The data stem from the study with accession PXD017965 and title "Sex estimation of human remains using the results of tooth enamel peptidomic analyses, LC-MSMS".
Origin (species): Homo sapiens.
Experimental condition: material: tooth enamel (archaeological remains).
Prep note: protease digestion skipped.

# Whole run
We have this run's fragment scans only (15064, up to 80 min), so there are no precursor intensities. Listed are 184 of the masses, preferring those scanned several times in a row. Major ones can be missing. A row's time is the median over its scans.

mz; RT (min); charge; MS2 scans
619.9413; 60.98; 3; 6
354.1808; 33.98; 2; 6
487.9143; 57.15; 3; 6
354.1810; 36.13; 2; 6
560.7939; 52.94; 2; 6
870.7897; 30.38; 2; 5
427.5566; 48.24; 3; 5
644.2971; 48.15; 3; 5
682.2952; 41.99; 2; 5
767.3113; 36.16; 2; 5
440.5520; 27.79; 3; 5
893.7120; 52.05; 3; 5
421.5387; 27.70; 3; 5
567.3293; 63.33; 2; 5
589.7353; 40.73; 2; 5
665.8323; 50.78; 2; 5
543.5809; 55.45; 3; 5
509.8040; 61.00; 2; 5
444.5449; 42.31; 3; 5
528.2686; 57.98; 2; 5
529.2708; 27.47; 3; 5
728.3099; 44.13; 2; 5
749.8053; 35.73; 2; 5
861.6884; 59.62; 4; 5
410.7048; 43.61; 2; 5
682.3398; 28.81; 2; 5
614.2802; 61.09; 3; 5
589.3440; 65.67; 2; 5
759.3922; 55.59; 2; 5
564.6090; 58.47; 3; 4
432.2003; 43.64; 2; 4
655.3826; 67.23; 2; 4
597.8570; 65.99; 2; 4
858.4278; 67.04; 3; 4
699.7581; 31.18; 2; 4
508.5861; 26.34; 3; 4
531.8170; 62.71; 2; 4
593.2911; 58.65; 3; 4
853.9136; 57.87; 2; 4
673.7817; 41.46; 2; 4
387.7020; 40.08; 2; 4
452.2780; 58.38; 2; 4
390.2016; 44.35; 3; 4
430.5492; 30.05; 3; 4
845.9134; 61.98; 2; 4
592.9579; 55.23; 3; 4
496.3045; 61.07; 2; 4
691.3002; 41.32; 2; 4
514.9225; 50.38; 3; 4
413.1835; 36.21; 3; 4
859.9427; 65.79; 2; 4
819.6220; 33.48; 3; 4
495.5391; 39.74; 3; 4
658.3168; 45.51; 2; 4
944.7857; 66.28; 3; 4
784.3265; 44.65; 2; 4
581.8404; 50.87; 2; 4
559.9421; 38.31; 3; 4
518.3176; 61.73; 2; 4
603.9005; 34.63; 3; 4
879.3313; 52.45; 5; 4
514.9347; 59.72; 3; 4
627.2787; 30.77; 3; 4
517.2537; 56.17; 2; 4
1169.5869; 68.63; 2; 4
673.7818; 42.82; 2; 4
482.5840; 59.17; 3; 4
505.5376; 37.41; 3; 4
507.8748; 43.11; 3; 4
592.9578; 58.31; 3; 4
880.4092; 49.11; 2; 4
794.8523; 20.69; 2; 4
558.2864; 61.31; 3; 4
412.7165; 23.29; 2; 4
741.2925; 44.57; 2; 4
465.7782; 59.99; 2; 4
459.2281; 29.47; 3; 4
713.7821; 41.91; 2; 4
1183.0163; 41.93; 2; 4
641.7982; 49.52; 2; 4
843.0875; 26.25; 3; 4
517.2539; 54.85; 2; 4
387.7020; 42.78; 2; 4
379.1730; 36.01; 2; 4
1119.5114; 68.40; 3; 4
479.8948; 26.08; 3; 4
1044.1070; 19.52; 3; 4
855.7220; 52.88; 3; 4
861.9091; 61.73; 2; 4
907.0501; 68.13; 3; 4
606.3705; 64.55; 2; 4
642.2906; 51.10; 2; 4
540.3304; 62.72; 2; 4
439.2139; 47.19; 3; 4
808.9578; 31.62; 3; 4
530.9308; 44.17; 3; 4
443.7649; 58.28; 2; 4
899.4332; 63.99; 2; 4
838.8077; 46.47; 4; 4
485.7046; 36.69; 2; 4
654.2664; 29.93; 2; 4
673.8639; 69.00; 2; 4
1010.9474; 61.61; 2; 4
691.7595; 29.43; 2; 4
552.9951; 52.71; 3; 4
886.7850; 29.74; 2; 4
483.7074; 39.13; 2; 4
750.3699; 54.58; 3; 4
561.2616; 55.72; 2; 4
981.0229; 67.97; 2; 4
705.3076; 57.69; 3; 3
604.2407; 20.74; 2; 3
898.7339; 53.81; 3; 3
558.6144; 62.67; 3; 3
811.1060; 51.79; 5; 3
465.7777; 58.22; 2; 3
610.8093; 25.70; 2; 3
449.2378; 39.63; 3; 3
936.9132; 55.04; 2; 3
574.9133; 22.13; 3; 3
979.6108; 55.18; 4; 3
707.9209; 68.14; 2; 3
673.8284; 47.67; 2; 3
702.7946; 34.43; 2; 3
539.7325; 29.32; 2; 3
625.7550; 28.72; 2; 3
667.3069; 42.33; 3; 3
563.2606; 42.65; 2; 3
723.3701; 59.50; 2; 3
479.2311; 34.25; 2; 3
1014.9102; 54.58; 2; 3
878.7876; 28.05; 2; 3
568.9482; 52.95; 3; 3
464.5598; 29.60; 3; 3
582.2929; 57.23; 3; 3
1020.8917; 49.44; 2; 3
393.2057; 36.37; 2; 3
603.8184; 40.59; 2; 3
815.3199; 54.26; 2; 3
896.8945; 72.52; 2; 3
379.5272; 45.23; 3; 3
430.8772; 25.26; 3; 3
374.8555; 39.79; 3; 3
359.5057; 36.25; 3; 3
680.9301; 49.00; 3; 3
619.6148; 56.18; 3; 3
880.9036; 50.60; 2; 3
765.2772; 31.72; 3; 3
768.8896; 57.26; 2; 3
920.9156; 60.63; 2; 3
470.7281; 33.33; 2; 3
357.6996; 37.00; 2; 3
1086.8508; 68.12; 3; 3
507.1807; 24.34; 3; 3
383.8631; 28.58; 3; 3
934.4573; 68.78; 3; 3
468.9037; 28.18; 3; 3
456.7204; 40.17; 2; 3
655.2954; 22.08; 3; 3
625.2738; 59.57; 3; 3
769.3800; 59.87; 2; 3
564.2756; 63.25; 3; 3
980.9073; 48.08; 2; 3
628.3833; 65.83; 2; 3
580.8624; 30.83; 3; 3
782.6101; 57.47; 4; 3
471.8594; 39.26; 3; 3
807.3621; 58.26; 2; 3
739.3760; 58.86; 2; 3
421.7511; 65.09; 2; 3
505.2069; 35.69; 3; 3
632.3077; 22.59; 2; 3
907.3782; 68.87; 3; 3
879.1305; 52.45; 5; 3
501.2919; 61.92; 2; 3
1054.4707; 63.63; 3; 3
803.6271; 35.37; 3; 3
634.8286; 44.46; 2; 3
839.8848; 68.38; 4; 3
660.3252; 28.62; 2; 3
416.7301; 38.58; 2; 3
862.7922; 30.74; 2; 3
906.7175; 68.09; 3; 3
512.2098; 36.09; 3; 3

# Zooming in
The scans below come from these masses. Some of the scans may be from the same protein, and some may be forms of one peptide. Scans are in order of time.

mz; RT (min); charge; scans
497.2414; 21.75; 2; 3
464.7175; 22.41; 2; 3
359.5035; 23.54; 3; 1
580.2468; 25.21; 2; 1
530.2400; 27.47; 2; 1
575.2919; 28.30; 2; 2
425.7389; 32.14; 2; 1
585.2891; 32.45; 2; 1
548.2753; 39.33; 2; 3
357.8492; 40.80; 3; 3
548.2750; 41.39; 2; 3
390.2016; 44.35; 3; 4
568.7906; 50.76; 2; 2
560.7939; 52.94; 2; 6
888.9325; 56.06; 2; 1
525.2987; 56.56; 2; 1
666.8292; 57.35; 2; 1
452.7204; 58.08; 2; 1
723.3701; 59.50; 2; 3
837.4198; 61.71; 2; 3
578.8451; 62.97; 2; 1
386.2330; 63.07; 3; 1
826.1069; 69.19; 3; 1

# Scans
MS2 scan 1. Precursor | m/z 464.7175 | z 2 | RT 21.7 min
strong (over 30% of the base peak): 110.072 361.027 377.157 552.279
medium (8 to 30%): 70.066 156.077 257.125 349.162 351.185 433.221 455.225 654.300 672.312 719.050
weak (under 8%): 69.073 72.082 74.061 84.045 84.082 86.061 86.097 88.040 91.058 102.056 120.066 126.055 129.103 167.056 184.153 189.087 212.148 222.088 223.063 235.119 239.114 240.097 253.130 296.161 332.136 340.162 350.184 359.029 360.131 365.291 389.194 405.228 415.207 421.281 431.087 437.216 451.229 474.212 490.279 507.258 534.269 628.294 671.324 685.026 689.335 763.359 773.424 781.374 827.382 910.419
Possible peptides:
1. [Gln->pyro-Glu]-QQHPPTHT: 0.99
Fragment assignments:
immonium H 110.07
y5 552.28
b3 377.16
immonium P 70.07
a3 349.16
y2 257.13
internal HPPT 433.22
b6-18 654.30
y4 455.23
b6 672.31
y5-18 534.27
y2-18 239.11
y6-18 671.32
internal HP 235.12
a1 84.05
y4-18 437.22
internal PPT 296.16
immonium T 74.06
y1 120.07
b2 240.10
y1-18 102.06
b2-18 222.09
y6 689.34
y3-18 340.16
b3-17 360.13
b4 474.21

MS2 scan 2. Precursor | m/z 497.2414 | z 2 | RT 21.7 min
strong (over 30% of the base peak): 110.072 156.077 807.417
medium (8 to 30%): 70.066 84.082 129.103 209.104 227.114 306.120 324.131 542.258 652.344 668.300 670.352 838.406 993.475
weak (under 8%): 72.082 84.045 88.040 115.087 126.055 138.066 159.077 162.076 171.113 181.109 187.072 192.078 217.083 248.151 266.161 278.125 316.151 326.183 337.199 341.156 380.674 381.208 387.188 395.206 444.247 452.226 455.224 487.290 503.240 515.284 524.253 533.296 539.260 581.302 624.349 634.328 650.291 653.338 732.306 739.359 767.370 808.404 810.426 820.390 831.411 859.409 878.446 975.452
Possible peptides:
1. DAHKSEVAH: 0.99
Fragment assignments:
y1 156.08
immonium H 110.07
y7 807.42
y6 670.35
b3 324.13
prec 993.48
y5 542.26
y2 227.11
y2-18 209.10
immonium K-17 84.08
b3-18 306.12
y6-18 652.34
b6 668.30
b8 838.41
internal HK 266.16
b7 767.37
y8 878.45
b4 452.23
a2 159.08
y3 326.18
immonium V 72.08
y1-18 138.07
internal SEV 316.15
immonium E-18 84.05
b6-18 650.29
internal SEVA 387.19
internal KSEV 444.25
y4 455.22
b5 539.26
internal SE 217.08
b2 187.07
internal VA 171.11
y7-18^2+ 395.21
b8-18 820.39
a1 88.04
y5-18 524.25
internal AHK 337.20

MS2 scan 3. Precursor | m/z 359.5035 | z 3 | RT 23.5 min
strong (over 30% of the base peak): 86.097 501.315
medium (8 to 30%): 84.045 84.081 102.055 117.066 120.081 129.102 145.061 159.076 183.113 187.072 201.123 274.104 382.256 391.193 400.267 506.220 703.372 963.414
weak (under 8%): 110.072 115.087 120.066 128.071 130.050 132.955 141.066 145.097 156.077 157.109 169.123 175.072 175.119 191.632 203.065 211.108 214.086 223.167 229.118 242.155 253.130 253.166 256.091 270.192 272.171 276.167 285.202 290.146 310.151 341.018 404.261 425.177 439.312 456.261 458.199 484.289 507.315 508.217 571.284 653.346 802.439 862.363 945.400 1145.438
Possible peptides:
1. IREGDDDRT: 0.99
Fragment assignments:
immonium L/I 86.10
y1-18 102.06
y3 391.19
y8 963.41
immonium E-18 84.05
y4 506.22
y8-18 945.40
y2 276.17
y1 120.07
b2-17 253.17
internal REGD 458.20
b5 571.28
b2 270.19
b4 456.26

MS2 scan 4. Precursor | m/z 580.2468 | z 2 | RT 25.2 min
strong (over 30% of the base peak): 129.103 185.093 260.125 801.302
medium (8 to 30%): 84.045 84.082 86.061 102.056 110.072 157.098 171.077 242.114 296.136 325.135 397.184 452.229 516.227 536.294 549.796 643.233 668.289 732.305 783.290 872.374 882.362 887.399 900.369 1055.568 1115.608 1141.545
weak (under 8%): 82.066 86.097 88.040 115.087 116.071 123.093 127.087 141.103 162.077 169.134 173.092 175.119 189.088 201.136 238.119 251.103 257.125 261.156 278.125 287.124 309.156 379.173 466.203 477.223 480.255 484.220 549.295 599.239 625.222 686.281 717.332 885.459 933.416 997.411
Possible peptides:
1. ASHTSDSDVPSG: 0.99
Fragment assignments:
y3 260.13
b8 801.30
internal PS 185.09
b9 900.37
b8-18 783.29
immonium H 110.07
internal PS-28 157.10
a9 872.37
b9-18 882.36
b4 397.18
b3 296.14
y3-18 242.11
internal TS-18 171.08
b10 997.41
b6 599.24
b3-18 278.13
immonium D 88.04
b7 686.28
b5 484.22
internal TS 189.09
b4-18 379.17
b5-18 466.20

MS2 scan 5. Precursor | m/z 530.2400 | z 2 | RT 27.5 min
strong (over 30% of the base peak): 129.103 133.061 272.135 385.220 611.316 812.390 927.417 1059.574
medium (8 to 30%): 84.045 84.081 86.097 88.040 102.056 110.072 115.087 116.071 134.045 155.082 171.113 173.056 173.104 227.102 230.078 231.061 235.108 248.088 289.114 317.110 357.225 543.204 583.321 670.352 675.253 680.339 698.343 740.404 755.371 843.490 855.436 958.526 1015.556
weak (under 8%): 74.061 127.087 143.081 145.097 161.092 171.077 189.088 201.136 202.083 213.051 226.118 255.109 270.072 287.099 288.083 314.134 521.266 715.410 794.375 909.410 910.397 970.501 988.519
Possible peptides:
1. VREEPSNDN: 0.95
Fragment assignments:
y1 133.06
b8 927.42
b5 611.32
b7 812.39
b3 385.22
b6 698.34
a3 357.23
y2-18 230.08
a5 583.32
immonium D 88.04
y2-17 231.06
y2 248.09
internal SND 317.11
a6 670.35
internal EP 227.10
immonium E-18 84.05
immonium E 102.06
b6-18 680.34
y6 675.25
b7-18 794.38
b8-18 909.41
internal EPS 314.13
internal SN 202.08
b8-17 910.40

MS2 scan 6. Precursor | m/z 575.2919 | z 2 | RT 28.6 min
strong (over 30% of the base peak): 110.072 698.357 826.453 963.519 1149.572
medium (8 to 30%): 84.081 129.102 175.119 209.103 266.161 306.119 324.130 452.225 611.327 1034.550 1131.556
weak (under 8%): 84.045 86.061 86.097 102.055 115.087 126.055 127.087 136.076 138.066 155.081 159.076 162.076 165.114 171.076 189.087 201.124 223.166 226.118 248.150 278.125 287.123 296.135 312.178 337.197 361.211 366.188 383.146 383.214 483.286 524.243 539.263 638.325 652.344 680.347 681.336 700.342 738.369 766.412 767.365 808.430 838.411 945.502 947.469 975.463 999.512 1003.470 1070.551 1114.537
Against scan 2, this peptide measures about 156.10 Da heavier. The peaks in common include that scan's b3, b4, b5, b7 and b8. Shifted by that mass: that scan's y1 to 312.18 (y2 here), y2 to 383.21 (y3 here), y4 to 611.33 (y5 here), y5 to 698.36 (y6 here), y6 to 826.45 (y7 here).
Possible peptides:
1. DAHKSEVAHR: 0.99
Fragment assignments:
y6 698.36
y7 826.45
immonium H 110.07
prec 1149.57
y8 963.52
b3 324.13
y1 175.12
b3-18 306.12
internal HK 266.16
y5 611.33
y9 1034.55
internal AH 209.10
immonium K-17 84.08
b4 452.23
y6-17 681.34
y3 383.21
y8-18 945.50
y6-18 680.35
immonium E-18 84.05
y2 312.18
b5 539.26
a2 159.08
immonium E 102.06
b9 975.46
b8 838.41
y3-17 366.19
internal AHK 337.20
b7 767.37
a3 296.14
a9 947.47

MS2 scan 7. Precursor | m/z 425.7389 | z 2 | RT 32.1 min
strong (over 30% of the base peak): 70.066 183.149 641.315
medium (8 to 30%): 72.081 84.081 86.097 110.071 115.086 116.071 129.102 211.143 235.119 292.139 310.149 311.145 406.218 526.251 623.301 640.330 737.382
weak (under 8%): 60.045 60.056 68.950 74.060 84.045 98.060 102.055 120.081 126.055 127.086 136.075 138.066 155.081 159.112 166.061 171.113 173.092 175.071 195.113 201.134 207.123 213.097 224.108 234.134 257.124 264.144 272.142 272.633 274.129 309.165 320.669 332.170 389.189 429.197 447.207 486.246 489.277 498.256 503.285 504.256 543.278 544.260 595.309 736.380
Possible peptides:
1. LPPHPGHP-[Amidated]: 0.99
Fragment assignments:
immonium P 70.07
a2 183.15
y4 406.22
immonium H 110.07
y1 115.09
immonium L/I 86.10
y7 737.38
internal PH 235.12
internal HPG 292.14
b2 211.14
internal PPHPGH 623.30
y6 640.33
internal PHPGH 526.25
internal PPH 332.17
internal HPGH 429.20
y5^2+ 272.14
y6^2+ 320.67
internal PG 155.08
internal PP 195.11
internal PG-28 127.09
y5 543.28
b7 736.38
internal PHPG 389.19
internal PPHPG 486.25
internal PH-28 207.12
y2-18 234.13
y3 309.17

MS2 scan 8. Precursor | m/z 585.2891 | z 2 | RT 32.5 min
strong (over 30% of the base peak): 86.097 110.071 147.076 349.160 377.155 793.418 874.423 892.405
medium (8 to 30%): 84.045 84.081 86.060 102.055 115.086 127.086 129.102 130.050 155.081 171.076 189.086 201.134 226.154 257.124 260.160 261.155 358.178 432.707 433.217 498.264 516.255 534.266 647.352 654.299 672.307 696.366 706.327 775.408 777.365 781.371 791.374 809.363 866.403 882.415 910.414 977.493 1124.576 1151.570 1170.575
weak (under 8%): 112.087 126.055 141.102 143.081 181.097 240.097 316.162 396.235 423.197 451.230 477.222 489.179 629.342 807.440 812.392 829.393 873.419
Relative to scan 1, this peptide measures about 241.14 Da heavier. Recurring here: that scan's b2, b3 and b6. Shifted by that mass: that scan's y2 to 498.26 (y4 here), y4 to 696.37 (y6 here), y5 to 793.42 (y7 here).
Possible peptides:
1. [Gln->pyro-Glu]-QQHPPTHTLQ: 0.99
Fragment assignments:
immonium H 110.07
y7 793.42
b3 377.16
b8-18 892.41
y1 147.08
immonium L/I 86.10
a3 349.16
b8 910.41
b7 809.36
a7 781.37
y7-18 775.41
a1 84.05
y1-17 130.05
internal HPPT 433.22
y2 260.16
b6 672.31
internal PPTHT 534.27
internal PPTHTL 647.35
a8 882.42
b6-18 654.30
y6 696.37
y4 498.26
b2 240.10

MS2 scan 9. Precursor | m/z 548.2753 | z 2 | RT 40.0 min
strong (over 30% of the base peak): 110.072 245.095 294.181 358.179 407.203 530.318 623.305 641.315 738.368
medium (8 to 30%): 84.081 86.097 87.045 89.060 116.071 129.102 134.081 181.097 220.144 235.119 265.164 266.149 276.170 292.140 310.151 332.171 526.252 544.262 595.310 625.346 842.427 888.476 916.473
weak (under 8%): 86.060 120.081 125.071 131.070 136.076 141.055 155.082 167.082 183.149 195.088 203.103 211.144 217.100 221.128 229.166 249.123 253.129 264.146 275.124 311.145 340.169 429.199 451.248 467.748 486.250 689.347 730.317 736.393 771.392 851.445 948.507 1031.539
Possible peptides:
1. M[Oxidation]PLPPHPGHP: 0.99
Fragment assignments:
y7 738.37
b3 358.18
immonium H 110.07
b2 245.10
b3-64 294.18
internal PPHPGH 623.31
y6 641.32
y4 407.20
b2-64 181.10
immonium L/I 86.10
y3-18 292.14
y1 116.07
b6-64 625.35
internal PHPGH 526.25
y5 544.26
y2-18 235.12
y3 310.15
b9-64 916.47
internal PPH 332.17
internal HPGH 429.20
y8 851.45
b3-18 340.17
y2 253.13
y9 948.51
internal PL-28 183.15
b6 689.35
internal PL 211.14
internal PG 155.08
a2 217.10
internal GH 195.09

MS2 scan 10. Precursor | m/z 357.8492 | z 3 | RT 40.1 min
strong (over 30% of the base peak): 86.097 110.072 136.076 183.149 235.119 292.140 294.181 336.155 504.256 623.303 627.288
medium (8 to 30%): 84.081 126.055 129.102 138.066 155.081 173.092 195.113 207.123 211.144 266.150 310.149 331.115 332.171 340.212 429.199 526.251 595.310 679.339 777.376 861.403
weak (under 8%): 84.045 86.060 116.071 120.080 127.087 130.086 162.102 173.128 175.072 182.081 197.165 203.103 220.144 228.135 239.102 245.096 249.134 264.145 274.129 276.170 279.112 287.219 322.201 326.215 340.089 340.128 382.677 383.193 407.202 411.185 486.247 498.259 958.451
Relative to scan 7, the neutral mass is about 221.06 Da heavier. Shared peaks include scan 7's b2. Moved by the same mass, divided by the ion's charge: that scan's y1 to 336.16 (y3 here), y4 to 627.29 (y6 here), y5^2+ to 382.68 (y7^2+ here), y6 to 861.40 (y8 here), y7 to 958.45 (y9 here).
Possible peptides:
1. LPPHPGHPGY: 0.99
Fragment assignments:
immonium L/I 86.10
immonium H 110.07
a2 183.15
y3 336.16
y6 627.29
internal PPHPGH 623.30
internal HPG 292.14
immonium Y 136.08
internal PPH 332.17
b2 211.14
internal PHPGH 526.25
y8 861.40
internal HPGH 429.20
y9 958.45
internal PPHPG 486.25
y1 182.08
y2 239.10
y7^2+ 382.68

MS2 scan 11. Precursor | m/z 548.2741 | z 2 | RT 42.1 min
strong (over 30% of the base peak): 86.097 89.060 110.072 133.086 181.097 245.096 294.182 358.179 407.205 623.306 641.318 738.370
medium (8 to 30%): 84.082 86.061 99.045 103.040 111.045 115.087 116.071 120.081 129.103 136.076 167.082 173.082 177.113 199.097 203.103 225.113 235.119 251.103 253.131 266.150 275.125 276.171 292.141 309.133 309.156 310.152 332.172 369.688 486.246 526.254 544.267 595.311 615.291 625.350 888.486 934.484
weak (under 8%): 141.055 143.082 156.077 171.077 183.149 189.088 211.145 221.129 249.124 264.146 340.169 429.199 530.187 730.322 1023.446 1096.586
Same precursor as scan 9, but 2 min later. The peaks in common include that scan's b3, y1, y2, y3, y4, y5, y6 and y7.
Possible peptides:
1. M[Oxidation]PLPPHPGHP: 0.99
Fragment assignments:
y7 738.37
immonium H 110.07
immonium L/I 86.10
b3 358.18
b2 245.10
y6 641.32
b3-64 294.18
internal PPHPGH 623.31
y4 407.21
b2-64 181.10
y3-18 292.14
y1 116.07
internal PHPGH 526.25
y2-18 235.12
y3 310.15
y5 544.27
internal PPHPG 486.25
b6-64 625.35
y2 253.13
internal PPH 332.17
y7^2+ 369.69
b3-18 340.17
internal HPGH 429.20

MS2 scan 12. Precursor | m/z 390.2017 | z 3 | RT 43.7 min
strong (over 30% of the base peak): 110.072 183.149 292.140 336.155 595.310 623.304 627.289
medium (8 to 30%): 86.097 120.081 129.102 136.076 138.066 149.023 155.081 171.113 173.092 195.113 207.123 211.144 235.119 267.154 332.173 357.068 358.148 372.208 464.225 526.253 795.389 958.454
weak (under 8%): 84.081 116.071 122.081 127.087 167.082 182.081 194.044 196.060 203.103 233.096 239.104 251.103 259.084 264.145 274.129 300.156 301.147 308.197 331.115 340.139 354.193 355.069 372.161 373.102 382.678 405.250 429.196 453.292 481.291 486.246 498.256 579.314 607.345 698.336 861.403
Compared with scan 10, this peptide measures about 97.06 Da heavier. Shared peaks include scan 10's y1, y2, y3, y6, y7^2+, y8 and y9. Moved by the same mass: scan 10's b2 to 308.20 (b3 here).
Possible peptides:
1. PLPPHPGHPGY: 0.99
Fragment assignments:
immonium H 110.07
a2 183.15
internal PPHPGH 623.30
y3 336.16
internal HPG 292.14
y6 627.29
immonium L/I 86.10
internal PH 235.12
b2 211.14
internal PG 155.08
internal PH-28 207.12
immonium Y 136.08
y9 958.45
internal PPH 332.17
internal PP 195.11
internal PHPGH 526.25
b4 405.25
internal HPGH 429.20
y8 861.40
internal PPHPG 486.25
internal PG-28 127.09
y1 182.08
y2 239.10
b3 308.20
y7^2+ 382.68

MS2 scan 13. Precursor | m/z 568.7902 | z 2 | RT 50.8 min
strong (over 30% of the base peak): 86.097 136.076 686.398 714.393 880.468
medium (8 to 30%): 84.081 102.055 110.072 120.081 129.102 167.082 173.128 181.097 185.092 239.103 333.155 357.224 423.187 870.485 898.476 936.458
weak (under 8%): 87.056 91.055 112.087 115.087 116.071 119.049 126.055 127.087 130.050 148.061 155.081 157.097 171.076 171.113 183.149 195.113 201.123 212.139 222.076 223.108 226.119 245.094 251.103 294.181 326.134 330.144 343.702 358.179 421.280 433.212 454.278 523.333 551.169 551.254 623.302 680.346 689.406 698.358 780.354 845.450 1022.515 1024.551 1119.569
Possible peptides:
1. SIRPPYPSYG: 0.99
Fragment assignments:
immonium Y 136.08
b6 714.39
a6 686.40
b8-18 880.47
immonium L/I 86.10
b8 898.48
y2 239.10
a8 870.49
b3 357.22
a2 173.13
internal PS-18 167.08
y4 423.19
y8 936.46
internal PS 185.09
internal PPY 358.18
internal PS-28 157.10
internal PP 195.11
y7 780.35
y3 326.13
internal SY 251.10
immonium R-17 112.09
b2 201.12
internal SY-28 223.11
b4 454.28

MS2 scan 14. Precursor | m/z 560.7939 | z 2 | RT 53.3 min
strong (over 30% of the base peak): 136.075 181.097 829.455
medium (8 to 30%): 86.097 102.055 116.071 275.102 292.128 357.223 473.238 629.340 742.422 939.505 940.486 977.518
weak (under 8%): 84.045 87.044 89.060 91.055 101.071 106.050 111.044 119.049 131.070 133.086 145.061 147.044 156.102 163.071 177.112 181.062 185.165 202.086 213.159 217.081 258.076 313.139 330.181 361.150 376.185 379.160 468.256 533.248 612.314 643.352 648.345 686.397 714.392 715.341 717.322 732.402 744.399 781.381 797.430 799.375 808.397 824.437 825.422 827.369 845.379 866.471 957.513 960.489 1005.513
Possible peptides:
1. YQSIRPPYP: 0.99
Fragment assignments:
y7 829.46
immonium Y 136.08
y1 116.07
y4 473.24
y8-17 940.49
a8 977.52
internal SIR 357.22
b2 292.13
y6 742.42
immonium L/I 86.10
y8-18 939.51
b2-17 275.10
y5 629.34
y8 957.51
immonium Q-17 84.05
b8 1005.51
b5 648.35
b7-17 825.42
y5-17 612.31
b7-18 824.44
b3-18 361.15
immonium Q 101.07
b3 379.16
y3 376.19

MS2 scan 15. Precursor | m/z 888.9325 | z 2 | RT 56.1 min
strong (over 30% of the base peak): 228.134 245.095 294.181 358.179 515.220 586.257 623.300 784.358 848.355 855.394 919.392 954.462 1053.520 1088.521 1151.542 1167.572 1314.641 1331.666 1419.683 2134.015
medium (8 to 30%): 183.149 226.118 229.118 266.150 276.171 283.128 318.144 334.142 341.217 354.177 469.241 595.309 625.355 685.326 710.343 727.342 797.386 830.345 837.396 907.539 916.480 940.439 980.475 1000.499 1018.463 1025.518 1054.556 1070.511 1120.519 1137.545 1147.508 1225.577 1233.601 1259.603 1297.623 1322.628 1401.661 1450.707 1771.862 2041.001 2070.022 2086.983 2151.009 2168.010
Against scan 9, the neutral mass is about 681.31 Da heavier. The peaks in common include that scan's b2 and b3. Shifted by that mass: scan 9's y1 to 797.39 (y7 here), y4 to 1088.52 (y10 here), y5 to 1225.58 (y11 here), y6 to 1322.63 (y12 here), y7 to 1419.68 (y13 here).
Possible peptides:
1. M[Oxidation]PLPPHPGHPGYINFS: 0.90
Fragment assignments:
b3 358.18
y13 1419.68
b2 245.10
b3-64 294.18
y10 1088.52
y10-18 1070.51
y13-18 1401.66
b9 980.48
b12 1297.62
y7 797.39
y13^2+ 710.34
y12 1322.63
internal PGY 318.14
b9-64 916.48
y11 1225.58

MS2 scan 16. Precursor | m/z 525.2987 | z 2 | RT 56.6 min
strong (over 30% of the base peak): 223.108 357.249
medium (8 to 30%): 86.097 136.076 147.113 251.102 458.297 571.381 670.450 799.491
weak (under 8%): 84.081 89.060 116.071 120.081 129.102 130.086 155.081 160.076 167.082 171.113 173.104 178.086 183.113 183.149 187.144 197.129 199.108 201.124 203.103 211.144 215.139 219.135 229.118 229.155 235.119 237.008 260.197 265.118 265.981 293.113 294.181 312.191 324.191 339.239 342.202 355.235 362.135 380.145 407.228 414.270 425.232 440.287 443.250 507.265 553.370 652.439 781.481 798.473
Possible peptides:
1. SYEVLTPLK: 0.99
Fragment assignments:
a2 223.11
y3 357.25
y7 799.49
b2 251.10
immonium Y 136.08
y6 670.45
y4 458.30
immonium L/I 86.10
y5 571.38
y1 147.11
y7-18 781.48
b3 380.15
internal PL-28 183.15
internal PL 211.14
y1-18 129.10
internal EV 229.12
y5-18 553.37
y2 260.20
immonium K-17 84.08
internal EV-28 201.12
internal YE 293.11
y1-17 130.09
y3-18 339.24
internal EVL 342.20
internal LT 215.14
y4-18 440.29
internal YE-28 265.12
internal LTP 312.19
internal EVLT 443.25
y6-18 652.44
internal EVL-18 324.19
internal TP-28 171.11
internal LTP-18 294.18
internal TP 199.11
internal LT-28 187.14
b3-18 362.14
internal LT-18 197.13

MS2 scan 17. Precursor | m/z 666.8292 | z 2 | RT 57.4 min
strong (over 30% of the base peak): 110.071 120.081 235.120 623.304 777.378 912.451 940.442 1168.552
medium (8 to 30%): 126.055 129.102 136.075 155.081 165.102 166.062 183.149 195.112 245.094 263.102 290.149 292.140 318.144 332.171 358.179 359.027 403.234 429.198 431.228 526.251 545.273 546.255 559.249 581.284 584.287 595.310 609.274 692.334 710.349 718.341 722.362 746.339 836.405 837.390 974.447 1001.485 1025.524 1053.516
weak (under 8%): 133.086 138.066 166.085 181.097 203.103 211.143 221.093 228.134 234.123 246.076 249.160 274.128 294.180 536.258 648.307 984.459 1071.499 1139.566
Possible peptides:
1. PPHPGHPGYINF: 0.99
Fragment assignments:
immonium F 120.08
b6 623.30
b9 940.44
b8 777.38
immonium H 110.07
a9 912.45
internal PH 235.12
internal PGY 318.14
immonium Y 136.08
y9 1001.49
a10 1025.52
internal HPG 292.14
b10 1053.52
internal PG 155.08
a6 595.31
b2 195.11
internal PGHPGY 609.27
y2-17 263.10
y6 710.35
b3 332.17
internal HPGH 429.20
internal PGYI 431.23
internal PHPGH 526.25
internal PGYIN 545.27
b11^2+ 584.29
y9-17 984.46
internal IN 228.13
y1 166.09
internal GY 221.09

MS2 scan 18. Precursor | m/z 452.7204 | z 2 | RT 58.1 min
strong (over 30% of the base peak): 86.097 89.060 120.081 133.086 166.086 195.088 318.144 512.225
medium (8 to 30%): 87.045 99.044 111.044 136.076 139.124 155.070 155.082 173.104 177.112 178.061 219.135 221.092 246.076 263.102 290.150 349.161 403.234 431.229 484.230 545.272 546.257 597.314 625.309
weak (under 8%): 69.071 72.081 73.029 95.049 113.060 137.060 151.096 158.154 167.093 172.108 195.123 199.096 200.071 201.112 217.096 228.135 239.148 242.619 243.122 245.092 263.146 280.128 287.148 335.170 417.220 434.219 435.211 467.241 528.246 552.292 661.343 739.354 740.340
Relative to scan 17, this peptide measures about 428.22 Da lighter. Recurring here: that scan's y1. Shifted by that mass: scan 17's b6 to 195.09 (b2 here), b8 to 349.16 (b4 here), b9 to 512.23 (b5 here), b10 to 625.31 (b6 here).
Possible peptides:
1. GHPGYINF: 0.98
Fragment assignments:
immonium L/I 86.10
immonium F 120.08
b5 512.23
y1 166.09
internal PGY 318.14
b2 195.09
a5 484.23
a6 597.31
b6 625.31
immonium Y 136.08
y2-17 263.10
b4 349.16
internal PG 155.08
internal PGYIN 545.27
internal PGYI 431.23
internal GY 221.09
y2 280.13
a2 167.09
b7 739.35
internal IN 228.14

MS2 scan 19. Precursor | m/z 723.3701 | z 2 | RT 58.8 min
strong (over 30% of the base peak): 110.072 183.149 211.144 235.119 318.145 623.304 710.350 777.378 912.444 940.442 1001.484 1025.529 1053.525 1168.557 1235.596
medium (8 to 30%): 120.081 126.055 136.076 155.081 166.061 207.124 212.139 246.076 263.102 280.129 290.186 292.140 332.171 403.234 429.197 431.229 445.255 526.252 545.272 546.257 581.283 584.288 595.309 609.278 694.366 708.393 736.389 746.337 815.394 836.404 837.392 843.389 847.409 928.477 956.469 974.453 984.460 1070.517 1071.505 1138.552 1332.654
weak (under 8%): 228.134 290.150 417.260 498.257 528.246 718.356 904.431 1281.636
Relative to scan 17, this peptide measures about 113.08 Da heavier. Recurring here: that scan's y6 and y9. Moved by the same mass: that scan's b3 to 445.26 (b4 here), b6 to 736.39 (b7 here), b9 to 1053.53 (b10 here).
Possible peptides:
1. LPPHPGHPGYINF: 0.99
Fragment assignments:
y9 1001.48
y11 1235.60
y6 710.35
internal PPHPGH 623.30
a2 183.15
b10 1053.53
internal PH 235.12
a10 1025.53
immonium H 110.07
b2 211.14
internal PGY 318.15
y12 1332.65
immonium F 120.08
internal PHPGH 526.25
b7 736.39
internal PGHPGY 609.28
internal HPG 292.14
internal PGYI 431.23
y2 280.13
y2-17 263.10
b4 445.26
internal PPH 332.17
y10 1138.55
internal PGYIN 545.27
b3-18 290.19
a7 708.39
y7 847.41
y9-17 984.46
immonium Y 136.08
internal HPGH 429.20
internal PG 155.08
internal PH-28 207.12
y8 904.43
a4 417.26
internal IN 228.13

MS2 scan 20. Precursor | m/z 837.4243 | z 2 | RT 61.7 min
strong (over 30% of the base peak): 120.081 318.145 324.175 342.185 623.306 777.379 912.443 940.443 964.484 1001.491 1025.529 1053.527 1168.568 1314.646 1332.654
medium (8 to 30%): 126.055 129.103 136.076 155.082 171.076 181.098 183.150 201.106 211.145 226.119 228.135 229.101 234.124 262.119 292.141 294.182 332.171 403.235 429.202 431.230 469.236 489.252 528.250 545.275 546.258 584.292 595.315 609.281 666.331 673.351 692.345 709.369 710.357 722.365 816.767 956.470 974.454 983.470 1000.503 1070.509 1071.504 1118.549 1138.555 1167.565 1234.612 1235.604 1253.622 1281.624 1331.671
Compared with scan 19, the neutral mass is about 228.11 Da heavier. Recurring here: that scan's y6, y9, y10, y11 and y12. Moved by the same mass: scan 19's b4 to 673.35 (b6 here), b7 to 964.48 (b9 here), b10 to 1281.62 (b12 here).
Possible peptides:
1. MPLPPHPGHPGYINF: 0.90
Fragment assignments:
internal PPHPGH 623.31
b3 342.19
y12 1332.65
immonium F 120.08
b3-18 324.18
b9 964.48
internal PGY 318.15
y9 1001.49
y6 710.36
y11 1235.60
b12 1281.62
immonium Y 136.08
b6 673.35
a2 201.11
b2 229.10
y10 1138.56
a12 1253.62
internal PPH 332.17
internal HPG 292.14
internal PGHPGY 609.28
internal PGYI 431.23
internal PGYIN 545.28
y2-18 262.12
internal HPGH 429.20
b11 1118.55

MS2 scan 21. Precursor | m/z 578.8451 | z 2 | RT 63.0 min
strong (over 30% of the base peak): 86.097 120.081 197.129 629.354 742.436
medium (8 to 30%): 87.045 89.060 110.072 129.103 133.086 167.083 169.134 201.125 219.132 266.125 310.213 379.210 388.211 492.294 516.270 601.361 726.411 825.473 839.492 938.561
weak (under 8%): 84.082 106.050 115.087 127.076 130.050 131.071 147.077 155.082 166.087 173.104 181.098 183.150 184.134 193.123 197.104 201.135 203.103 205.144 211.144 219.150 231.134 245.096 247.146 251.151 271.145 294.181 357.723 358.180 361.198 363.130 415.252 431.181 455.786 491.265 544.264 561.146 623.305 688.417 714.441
Possible peptides:
1. LHHQIIPVLS: 0.99
Fragment assignments:
immonium L/I 86.10
b6 742.44
b5 629.35
internal PV 197.13
internal PV-28 169.13
a5 601.36
b4 516.27
b7 839.49
b8 938.56
y2 219.13
immonium H 110.07
y2-18 201.13
internal HQII 492.29
internal IPV 310.21
b3 388.21
internal HQ 266.13
internal HQI 379.21
y4 415.25
b2 251.15
a6 714.44
internal IP-28 183.15
y1 106.05
internal IP 211.14

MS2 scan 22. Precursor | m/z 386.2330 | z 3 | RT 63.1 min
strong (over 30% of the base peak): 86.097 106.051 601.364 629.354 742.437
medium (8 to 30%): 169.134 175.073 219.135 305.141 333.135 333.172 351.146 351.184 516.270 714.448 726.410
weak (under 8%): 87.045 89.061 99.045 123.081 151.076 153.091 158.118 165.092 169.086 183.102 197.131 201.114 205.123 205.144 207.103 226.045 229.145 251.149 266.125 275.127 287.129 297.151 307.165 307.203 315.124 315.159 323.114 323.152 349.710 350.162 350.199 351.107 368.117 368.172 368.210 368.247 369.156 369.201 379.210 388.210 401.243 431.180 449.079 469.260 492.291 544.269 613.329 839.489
The same neutral mass as scan 21, at another charge and at about the same time. Recurring here: scan 21's b2, b3, b4, b5, b6, b7, y1 and y2.
Possible peptides:
1. LHHQIIPVLS: 0.99
Fragment assignments:
immonium L/I 86.10
b5 629.35
b6 742.44
y1 106.05
b4 516.27
internal PV-28 169.13
a6 714.45
y2 219.14
internal PV 197.13
internal HQII 492.29
b7 839.49
internal HQ 266.13
b3 388.21
internal HQI 379.21
b2 251.15
internal HH 275.13

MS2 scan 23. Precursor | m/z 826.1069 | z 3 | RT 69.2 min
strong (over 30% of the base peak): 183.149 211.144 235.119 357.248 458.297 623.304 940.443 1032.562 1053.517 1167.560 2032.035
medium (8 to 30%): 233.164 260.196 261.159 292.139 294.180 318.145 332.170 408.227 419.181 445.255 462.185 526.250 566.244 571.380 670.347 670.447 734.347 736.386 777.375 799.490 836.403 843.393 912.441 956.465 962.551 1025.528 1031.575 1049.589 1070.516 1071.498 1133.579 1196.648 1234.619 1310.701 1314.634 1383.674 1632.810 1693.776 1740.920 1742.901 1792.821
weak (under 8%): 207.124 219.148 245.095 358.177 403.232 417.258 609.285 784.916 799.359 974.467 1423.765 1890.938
Against scan 19, the neutral mass is about 1030.57 Da heavier. The peaks in common include scan 19's b2, b4, b7 and b10. Shifted by that mass: scan 19's y2 to 1310.70 (y11 here), y6 to 1740.92 (y15 here), y9 to 2032.04 (y18 here).
Possible peptides:
1. LPPHPGHPGYINFSYEVLTPLK: 0.99
Fragment assignments:
y3 357.25
a2 183.15
y9-17 1032.56
y18 2032.04
internal PPHPGH 623.30
b2 211.14
b10 1053.52
y4 458.30
internal PH 235.12
y9 1049.59
y15 1740.92
y11 1310.70
y8 962.55
internal HPG 292.14
internal PGY 318.15
b7 736.39
a10 1025.53
y20^2+ 1133.58
y10 1196.65
y5 571.38
internal PHPGH 526.25
b4 445.26
y2 260.20
y9-18 1031.58
internal PPH 332.17
y6 670.45
y7 799.49
y12 1423.77
internal PH-28 207.12
a4 417.26
y13-18^2+ 784.92

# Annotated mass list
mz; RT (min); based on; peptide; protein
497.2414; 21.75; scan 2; DAHKSEVAH; ALB
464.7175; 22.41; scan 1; [Gln->pyro-Glu]-QQHPPTHT; AMELX
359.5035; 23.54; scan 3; IREGDDDRT; CLU
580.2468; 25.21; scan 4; ASHTSDSDVPSG; CLU
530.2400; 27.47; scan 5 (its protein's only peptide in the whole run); VREEPSNDN; CPLANE1 (rests on one peptide)
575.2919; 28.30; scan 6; DAHKSEVAHR; ALB
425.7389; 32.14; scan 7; LPPHPGHP-[Amidated]; AMELX (or a close relative)
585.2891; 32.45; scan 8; [Gln->pyro-Glu]-QQHPPTHTLQ; AMELX
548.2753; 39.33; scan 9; M[Oxidation]PLPPHPGHP; AMELX (or a close relative)
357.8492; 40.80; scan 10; LPPHPGHPGY; AMELX (or a close relative)
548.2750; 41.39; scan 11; M[Oxidation]PLPPHPGHP; AMELX (or a close relative)
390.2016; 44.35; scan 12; PLPPHPGHPGY; AMELX (or a close relative)
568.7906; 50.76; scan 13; SIRPPYPSYG; AMELX
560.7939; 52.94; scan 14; YQSIRPPYP; AMELX
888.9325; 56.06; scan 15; M[Oxidation]PLPPHPGHPGYINFS; AMELX (or a close relative)
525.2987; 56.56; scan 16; SYEVLTPLK; AMELX
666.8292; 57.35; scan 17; PPHPGHPGYINF; AMELX (or a close relative)
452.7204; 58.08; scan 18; GHPGYINF; AMELX (or a close relative)
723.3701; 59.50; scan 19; LPPHPGHPGYINF; AMELX (or a close relative)
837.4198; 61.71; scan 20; MPLPPHPGHPGYINF; AMELX (or a close relative)
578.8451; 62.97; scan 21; LHHQIIPVLS; AMELX
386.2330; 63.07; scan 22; LHHQIIPVLS; AMELX
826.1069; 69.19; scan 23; LPPHPGHPGYINFSYEVLTPLK; AMELX

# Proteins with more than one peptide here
- Scans 1, 7, 8, 9, 10, 11, 12, 13, 14, 15, 16, 17, 18, 19, 20, 21, 22 and 23: 16 peptides of Amelogenin, X isoform (AMELX, Q99217). These scans cover residues 17-40, 42-53 and 61-80 of its 191 residues. 9 of the peptides could also come from a close relative.
- Scans 2 and 6: 2 peptides of Albumin (ALB, P02768). These scans cover residues 25-34 of its 609 residues.
- Scans 3 and 4: 2 peptides of Clusterin (CLU, P10909). These scans cover residues 275-283 and 390-401 of its 449 residues.